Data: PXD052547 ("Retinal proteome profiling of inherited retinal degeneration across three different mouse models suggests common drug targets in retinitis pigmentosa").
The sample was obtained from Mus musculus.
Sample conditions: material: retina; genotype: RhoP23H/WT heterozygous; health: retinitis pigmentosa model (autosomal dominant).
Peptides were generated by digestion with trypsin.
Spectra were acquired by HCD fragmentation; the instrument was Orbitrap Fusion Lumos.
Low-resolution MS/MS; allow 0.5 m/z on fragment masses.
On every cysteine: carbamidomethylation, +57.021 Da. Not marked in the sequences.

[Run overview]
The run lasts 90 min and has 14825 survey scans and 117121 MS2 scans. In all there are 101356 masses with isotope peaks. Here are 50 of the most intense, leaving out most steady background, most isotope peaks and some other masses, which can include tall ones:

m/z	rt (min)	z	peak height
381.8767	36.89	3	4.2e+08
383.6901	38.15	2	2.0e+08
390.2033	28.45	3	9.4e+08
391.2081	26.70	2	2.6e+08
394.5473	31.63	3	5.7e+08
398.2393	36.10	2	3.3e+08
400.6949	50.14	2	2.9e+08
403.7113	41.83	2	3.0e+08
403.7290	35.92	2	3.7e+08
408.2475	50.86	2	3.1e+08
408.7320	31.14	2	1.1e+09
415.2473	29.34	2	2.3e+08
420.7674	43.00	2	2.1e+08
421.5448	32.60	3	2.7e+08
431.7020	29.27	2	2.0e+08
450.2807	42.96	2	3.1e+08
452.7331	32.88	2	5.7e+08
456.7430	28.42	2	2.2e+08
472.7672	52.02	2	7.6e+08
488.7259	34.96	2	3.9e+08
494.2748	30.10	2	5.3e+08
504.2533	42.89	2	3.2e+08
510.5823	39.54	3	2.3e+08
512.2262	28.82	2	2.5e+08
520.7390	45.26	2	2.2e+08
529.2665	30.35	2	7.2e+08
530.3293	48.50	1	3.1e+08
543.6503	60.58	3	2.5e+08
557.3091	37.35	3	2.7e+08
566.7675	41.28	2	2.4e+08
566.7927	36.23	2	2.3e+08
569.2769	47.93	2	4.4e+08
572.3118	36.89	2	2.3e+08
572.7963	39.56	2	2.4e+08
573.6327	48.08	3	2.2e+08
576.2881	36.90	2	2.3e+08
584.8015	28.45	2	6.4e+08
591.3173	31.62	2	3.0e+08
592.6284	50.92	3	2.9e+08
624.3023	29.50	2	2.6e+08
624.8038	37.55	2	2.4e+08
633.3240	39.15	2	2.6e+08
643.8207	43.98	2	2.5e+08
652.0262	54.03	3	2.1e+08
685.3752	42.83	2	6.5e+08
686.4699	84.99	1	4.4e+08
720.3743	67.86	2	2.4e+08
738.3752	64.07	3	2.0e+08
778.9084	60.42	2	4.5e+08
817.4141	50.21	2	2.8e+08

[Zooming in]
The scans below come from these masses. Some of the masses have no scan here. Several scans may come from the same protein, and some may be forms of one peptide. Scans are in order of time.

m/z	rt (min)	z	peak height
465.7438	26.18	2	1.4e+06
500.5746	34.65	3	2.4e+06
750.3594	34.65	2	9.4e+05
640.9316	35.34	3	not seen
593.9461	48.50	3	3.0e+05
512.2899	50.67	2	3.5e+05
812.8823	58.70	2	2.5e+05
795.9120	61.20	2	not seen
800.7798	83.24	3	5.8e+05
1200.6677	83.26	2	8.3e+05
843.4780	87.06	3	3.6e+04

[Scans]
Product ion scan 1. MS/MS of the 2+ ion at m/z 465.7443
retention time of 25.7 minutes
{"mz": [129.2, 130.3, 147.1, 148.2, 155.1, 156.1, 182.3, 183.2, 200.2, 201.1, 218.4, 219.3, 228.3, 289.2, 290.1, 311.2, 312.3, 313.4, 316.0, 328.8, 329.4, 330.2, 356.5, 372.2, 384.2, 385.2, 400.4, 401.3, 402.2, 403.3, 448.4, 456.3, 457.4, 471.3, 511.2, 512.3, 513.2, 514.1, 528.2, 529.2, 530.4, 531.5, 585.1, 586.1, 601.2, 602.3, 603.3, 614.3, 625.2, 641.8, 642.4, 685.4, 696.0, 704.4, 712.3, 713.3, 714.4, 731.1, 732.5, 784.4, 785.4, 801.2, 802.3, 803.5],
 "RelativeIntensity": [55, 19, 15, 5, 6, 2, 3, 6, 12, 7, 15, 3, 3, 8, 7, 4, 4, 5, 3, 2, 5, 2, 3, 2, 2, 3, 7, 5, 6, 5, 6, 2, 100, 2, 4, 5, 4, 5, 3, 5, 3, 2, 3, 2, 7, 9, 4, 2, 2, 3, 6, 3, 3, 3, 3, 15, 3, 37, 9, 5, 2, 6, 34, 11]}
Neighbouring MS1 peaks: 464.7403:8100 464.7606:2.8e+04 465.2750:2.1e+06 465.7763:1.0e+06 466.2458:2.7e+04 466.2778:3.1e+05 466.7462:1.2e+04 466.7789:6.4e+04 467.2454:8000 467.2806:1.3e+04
Peak annotations:
y3 +RAR	402.2
y5 +AE	602.3
y6 +E	731.1
y7 +A	802.3
b2 +QA	200.2
b5 +EAE	529.2
b6 +R	685.4
y3-18	384.2
y3-17	385.2
y6-18	713.3
y7-18	784.4
b3-18	311.2
b5-18	511.2
y5 M+1	603.3
y7 M+1	803.5
Ranked matches:
1) QAEAERAR (99%)

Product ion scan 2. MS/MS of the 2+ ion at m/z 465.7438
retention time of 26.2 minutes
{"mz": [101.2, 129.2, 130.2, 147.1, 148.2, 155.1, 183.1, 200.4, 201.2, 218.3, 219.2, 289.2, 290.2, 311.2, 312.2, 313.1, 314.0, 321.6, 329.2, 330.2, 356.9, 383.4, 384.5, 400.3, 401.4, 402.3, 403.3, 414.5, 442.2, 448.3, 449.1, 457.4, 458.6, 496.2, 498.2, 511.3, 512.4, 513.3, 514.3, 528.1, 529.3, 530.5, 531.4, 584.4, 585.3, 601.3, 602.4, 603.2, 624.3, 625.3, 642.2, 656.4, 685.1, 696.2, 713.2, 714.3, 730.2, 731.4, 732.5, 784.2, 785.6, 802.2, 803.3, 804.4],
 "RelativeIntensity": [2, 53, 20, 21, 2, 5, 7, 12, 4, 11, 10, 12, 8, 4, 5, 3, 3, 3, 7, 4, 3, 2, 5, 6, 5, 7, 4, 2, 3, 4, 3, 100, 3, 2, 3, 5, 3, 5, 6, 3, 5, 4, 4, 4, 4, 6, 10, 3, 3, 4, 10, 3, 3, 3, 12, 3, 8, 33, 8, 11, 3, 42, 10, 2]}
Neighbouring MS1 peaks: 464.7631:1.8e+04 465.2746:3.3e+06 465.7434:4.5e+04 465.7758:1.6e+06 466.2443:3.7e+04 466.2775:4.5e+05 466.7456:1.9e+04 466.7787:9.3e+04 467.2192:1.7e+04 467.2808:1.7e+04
The same precursor as scan 1. The peaks in common include that scan's b2, b5, y3, y5 and y6.
Peak annotations:
y3 +RAR	402.3
y4 +E	531.4
y5 +A	602.4
y6 +E	731.4
b2 +QA	200.4
b3 +E	329.2
b4 +A	400.3
b5 +E	529.3
y4-18	513.3
y5-18	584.4
b2-17	183.1
b3-18	311.2
b3-17	312.2
b5-18	511.3
a1	101.2
y5 M+1	603.2
y6 M+1	732.5
Ranked matches:
1) QAEAERAR (99%)

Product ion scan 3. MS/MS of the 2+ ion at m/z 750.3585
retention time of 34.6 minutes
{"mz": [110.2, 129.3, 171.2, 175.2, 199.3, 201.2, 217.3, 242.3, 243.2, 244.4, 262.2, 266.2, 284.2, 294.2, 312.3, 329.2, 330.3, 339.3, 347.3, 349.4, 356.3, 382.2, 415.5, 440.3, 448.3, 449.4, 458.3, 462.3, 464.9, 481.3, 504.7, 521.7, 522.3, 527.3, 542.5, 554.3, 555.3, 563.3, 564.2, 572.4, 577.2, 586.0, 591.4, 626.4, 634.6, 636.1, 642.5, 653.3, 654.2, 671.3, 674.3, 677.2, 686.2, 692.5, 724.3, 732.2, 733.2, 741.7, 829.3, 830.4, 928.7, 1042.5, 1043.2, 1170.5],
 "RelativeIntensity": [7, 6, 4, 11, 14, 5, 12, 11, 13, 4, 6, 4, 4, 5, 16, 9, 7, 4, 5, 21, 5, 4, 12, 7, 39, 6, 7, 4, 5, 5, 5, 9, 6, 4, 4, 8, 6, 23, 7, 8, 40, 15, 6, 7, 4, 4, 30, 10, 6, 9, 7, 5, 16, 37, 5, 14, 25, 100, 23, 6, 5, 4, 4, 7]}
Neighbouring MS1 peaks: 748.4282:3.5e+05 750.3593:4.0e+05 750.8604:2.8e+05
Peak annotations:
y1 +R	175.2
y2 +S	262.2
y3 +S	349.4
y4 +V	448.3
y5 +D	563.3
y6 +E	692.5
y7 +H	829.3
y7^2	415.5
y8 +V	928.7
y8^2	464.9
y9 +N	1042.5
y9^2	521.7
y10^2 +Q	586.0
y11^2 +L	642.5
y12^2 +S	686.2
b2 +ES	217.3
b4 +LQ	458.3
b5 +N	572.4
b6 +V	671.3
y6-18	674.3
b2-18	199.3
b3-18	312.3
b4-18	440.3
b5-18	554.3
b6-18	653.3
precursor-18^2	741.7
imm(H)	110.2
y4 M+1	449.4
y5 M+1	564.2
y7 M+1	830.4
Ranked matches:
1) ESLQNVHEDVSSR (99%)

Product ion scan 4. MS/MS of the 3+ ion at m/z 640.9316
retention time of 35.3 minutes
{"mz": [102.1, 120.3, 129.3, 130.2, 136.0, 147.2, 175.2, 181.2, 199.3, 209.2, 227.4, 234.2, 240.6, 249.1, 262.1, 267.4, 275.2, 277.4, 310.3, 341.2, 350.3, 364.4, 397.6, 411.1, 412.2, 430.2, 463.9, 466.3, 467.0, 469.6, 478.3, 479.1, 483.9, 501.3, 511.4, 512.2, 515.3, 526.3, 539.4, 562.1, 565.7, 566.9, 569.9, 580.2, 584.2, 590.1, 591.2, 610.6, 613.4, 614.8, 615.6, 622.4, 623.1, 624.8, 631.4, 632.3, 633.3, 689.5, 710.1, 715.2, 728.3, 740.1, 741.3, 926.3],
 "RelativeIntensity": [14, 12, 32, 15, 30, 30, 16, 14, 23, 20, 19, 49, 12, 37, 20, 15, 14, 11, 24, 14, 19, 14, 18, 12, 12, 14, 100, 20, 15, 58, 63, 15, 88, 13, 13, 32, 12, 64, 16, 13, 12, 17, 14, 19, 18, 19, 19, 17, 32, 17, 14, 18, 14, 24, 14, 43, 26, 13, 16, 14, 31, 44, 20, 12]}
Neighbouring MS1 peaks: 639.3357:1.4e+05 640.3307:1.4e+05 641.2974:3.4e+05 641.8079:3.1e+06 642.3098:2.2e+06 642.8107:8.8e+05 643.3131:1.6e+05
Peak annotations:
y1 +R	175.2
y3 +YQ	466.3
y4 +N	580.2
y5 +C	740.1
y7^2 +PE	483.9
b3 +EHY	430.2
b7^2	478.3
b9^2 +PE	591.2
b11^2 +CN	728.3
b2-18	249.1
a1	102.1
imm(Y)	136.0
Ranked matches:
1) EHYHCLDPECNYQR (99%)

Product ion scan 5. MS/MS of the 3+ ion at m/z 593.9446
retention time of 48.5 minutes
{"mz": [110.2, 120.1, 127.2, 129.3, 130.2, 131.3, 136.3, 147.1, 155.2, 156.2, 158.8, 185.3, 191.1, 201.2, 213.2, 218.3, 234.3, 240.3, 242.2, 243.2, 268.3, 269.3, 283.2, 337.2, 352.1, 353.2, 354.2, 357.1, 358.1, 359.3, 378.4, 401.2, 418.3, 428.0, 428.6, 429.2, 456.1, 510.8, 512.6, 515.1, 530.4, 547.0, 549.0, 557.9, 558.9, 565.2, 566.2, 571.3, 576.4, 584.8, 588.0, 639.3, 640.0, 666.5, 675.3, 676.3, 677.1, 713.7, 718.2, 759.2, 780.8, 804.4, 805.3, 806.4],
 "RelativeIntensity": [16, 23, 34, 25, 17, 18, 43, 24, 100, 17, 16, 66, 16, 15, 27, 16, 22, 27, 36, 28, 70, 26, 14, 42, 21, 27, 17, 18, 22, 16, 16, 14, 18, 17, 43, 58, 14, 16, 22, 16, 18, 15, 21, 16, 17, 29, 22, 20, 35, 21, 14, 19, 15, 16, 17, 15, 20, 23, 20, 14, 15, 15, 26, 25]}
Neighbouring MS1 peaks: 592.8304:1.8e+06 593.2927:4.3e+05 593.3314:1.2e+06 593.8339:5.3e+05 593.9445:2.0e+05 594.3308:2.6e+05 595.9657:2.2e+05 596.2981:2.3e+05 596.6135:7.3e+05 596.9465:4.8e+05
Peak annotations: none
Ranked matches: unassigned

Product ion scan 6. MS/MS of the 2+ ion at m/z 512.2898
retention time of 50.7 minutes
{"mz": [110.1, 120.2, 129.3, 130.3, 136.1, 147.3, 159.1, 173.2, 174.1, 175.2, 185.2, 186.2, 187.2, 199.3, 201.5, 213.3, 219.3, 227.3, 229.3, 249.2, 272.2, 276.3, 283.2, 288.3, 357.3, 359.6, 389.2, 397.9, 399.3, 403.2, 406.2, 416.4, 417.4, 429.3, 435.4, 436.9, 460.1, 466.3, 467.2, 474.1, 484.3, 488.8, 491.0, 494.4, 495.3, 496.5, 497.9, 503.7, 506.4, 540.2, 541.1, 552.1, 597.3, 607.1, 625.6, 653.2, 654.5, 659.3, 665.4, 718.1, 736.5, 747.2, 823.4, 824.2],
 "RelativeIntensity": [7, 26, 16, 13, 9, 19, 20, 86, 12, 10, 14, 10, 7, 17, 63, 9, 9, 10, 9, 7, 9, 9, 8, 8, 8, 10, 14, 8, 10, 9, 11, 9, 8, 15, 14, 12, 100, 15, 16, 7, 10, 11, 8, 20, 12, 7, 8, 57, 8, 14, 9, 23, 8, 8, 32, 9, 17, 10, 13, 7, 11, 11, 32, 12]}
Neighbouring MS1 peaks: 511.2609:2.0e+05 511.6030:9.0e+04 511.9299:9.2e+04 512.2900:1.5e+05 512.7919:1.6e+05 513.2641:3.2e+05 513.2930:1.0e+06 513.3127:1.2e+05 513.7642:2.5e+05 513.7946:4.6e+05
Peak annotations:
y1 +K	147.3
y2 +E	276.3
y3 +L	389.2
y5 +IY	665.4
y6 +A	736.5
y7 +S	823.4
b3 +SLS	288.3
a2	173.2
precursor-18^2	503.7
imm(Y)	136.1
y7 M+1	824.2
Ranked matches:
1) SLSAIYLEK (95%)

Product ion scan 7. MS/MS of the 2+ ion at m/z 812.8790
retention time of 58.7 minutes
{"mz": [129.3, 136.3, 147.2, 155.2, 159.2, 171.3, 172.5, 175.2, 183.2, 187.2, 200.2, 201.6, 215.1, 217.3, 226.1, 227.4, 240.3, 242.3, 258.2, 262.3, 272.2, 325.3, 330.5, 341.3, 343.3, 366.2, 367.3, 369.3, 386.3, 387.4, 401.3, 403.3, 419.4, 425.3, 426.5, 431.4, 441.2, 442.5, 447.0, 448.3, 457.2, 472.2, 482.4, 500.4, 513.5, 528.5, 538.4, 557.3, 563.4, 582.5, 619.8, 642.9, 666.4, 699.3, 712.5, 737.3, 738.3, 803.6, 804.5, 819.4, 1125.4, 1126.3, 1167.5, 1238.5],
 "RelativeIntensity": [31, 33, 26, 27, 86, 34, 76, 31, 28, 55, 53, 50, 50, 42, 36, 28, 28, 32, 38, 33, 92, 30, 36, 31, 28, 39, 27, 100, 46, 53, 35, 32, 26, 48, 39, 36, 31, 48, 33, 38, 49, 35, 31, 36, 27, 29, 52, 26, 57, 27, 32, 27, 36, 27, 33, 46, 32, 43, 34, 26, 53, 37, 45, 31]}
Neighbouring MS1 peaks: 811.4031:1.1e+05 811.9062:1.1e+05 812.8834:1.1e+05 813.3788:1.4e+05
Peak annotations:
y1 +K	147.2
y2 +D	262.3
y3 +Y	425.3
y4 +I	538.4
y5 +Q	666.4
y6 +A	737.3
y10	1167.5
y11 +A	1238.5
y11^2	619.8
b3 +Q(deam)AW	387.4
y1-18	129.3
y7-17	819.4
b2-18	183.2
b3-18	369.3
imm(Y)	136.3
imm(W)	159.2
Ranked matches:
1) Q(deam)AWATDDVAQIYDK (85%)
2) something unlisted (15%)

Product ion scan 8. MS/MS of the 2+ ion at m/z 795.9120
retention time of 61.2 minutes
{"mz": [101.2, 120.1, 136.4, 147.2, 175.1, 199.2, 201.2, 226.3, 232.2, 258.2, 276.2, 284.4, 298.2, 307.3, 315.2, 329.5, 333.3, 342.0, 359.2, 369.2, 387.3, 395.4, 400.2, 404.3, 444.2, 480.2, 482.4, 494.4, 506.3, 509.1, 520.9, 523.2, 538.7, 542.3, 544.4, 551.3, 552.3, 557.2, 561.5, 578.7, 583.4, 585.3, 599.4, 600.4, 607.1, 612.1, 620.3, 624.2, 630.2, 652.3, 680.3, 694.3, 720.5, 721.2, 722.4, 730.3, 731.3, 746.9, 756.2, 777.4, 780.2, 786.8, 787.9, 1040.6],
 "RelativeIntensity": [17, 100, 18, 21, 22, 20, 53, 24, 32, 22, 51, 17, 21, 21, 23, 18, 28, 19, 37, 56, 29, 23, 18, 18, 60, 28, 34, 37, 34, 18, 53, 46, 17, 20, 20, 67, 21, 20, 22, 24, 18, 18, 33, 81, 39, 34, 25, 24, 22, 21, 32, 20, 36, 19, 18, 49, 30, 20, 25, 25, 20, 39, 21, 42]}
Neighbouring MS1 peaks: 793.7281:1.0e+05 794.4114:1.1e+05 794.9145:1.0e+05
Peak annotations:
y1 +R	175.1
y2 +G	232.2
y3 +H	369.2
y4 +L	482.4
y6 +TF	730.3
y9 +PNV	1040.6
y9^2	520.9
b4	480.2
b5 +A	551.3
a5	523.2
a6 or y11^2	620.3
precursor-18^2	786.8
b5 M+1	552.3
y6 M+1	731.3
Ranked matches:
1) FGFQAPNVTFLHGR (99%)

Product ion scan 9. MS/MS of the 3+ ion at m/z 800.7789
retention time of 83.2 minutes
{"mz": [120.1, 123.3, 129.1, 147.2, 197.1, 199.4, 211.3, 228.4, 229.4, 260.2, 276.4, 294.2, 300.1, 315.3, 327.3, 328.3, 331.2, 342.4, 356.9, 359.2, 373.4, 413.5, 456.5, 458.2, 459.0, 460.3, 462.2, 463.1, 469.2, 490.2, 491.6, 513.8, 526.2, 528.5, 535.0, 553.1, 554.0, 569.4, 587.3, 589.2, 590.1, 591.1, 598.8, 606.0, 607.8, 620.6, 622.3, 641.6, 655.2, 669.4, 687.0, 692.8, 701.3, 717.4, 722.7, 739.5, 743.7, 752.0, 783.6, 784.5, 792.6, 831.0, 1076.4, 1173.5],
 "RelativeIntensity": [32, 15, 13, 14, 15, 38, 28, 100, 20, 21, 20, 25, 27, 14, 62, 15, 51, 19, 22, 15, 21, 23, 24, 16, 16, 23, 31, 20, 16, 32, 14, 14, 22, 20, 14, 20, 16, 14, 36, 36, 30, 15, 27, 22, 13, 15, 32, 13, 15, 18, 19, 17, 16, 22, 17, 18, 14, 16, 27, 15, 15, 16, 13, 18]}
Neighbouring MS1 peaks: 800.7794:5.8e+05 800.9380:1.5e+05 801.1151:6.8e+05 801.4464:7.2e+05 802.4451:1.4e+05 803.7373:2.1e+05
Peak annotations:
y1 +K	147.2
y2 +L	260.2
y3 +L	373.4
y4 +S	460.3
y5 +E	589.2
y6 +Q	717.4
y6^2	359.2
b2 +VQ	228.4
b3 +V	327.3
b4 +Y	490.2
b5 +P	587.3
y1-18	129.1
b5-18	569.4
b12-18^2	606.0
Ranked matches:
1) VQVYPPVGAMSVLTQLQESLLK (99%)

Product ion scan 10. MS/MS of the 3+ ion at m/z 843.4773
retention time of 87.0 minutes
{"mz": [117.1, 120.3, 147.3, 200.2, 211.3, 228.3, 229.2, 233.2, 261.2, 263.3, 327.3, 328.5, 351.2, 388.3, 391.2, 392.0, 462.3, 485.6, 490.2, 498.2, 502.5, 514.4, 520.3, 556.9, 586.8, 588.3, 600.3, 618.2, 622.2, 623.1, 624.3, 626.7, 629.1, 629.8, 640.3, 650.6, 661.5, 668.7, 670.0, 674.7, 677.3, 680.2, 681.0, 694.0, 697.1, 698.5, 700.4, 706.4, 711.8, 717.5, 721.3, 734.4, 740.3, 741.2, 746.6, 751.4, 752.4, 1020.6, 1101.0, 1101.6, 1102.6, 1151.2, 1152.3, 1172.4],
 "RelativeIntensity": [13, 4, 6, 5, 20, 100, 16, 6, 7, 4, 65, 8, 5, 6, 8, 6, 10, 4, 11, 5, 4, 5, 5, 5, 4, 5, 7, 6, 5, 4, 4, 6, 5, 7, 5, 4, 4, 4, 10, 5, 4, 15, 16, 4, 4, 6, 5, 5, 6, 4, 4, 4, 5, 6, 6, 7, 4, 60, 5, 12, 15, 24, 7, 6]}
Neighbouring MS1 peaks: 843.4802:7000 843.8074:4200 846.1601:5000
Compared with scan 9, this peptide measures about 128.10 Da heavier. Shared peaks include that scan's b2, b3, b4 and y1. Shifted by that mass: scan 9's y2 to 388.3 (y3 here), y5 to 717.5 (y6 here).
Peak annotations:
y1 +K	147.3
y3 +LK	388.3
y6 +ESL	717.5
y19^2	1020.6
y20^2 +Y	1101.6
y21^2 +V	1151.2
b2 +VQ	228.3
b3 +V	327.3
b4 +Y	490.2
b2-17	211.3
a2	200.2
a4	462.3
Ranked matches:
1) VQVYPPVGAMSVLTQLQESLLKK (90%)

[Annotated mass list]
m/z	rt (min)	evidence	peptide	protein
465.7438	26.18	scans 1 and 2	QAEAERAR	Plec
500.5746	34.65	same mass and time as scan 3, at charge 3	ESLQNVHEDVSSR	As3mt
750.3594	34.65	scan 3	ESLQNVHEDVSSR	As3mt
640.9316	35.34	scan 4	EHYHCLDPECNYQR	Casz1
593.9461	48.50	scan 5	no label	-
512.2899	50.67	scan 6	SLSAIYLEK	Plec
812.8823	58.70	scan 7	Q(deam)AWATDDVAQIYDK	Cnot1
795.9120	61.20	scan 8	FGFQAPNVTFLHGR	As3mt
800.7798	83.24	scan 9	VQVYPPVGAMSVLTQLQESLLK	Sag
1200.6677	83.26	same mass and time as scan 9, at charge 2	VQVYPPVGAMSVLTQLQESLLK	Sag
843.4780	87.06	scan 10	VQVYPPVGAMSVLTQLQESLLKK	Sag

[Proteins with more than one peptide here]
- Scans 1, 2 and 6: 2 peptides of Plectin (Plec, Q9QXS1). These scans cover residues 1224-1232 and 1699-1706 of its 4691 residues.
- Scans 3 and 8: 2 peptides of Arsenite methyltransferase (As3mt, Q91WU5). These scans cover residues 46-58 and 123-136 of its 376 residues.
- Scans 9 and 10: 2 peptides of S-arrestin (Sag, P20443). These scans cover residues 89-111 of its 403 residues.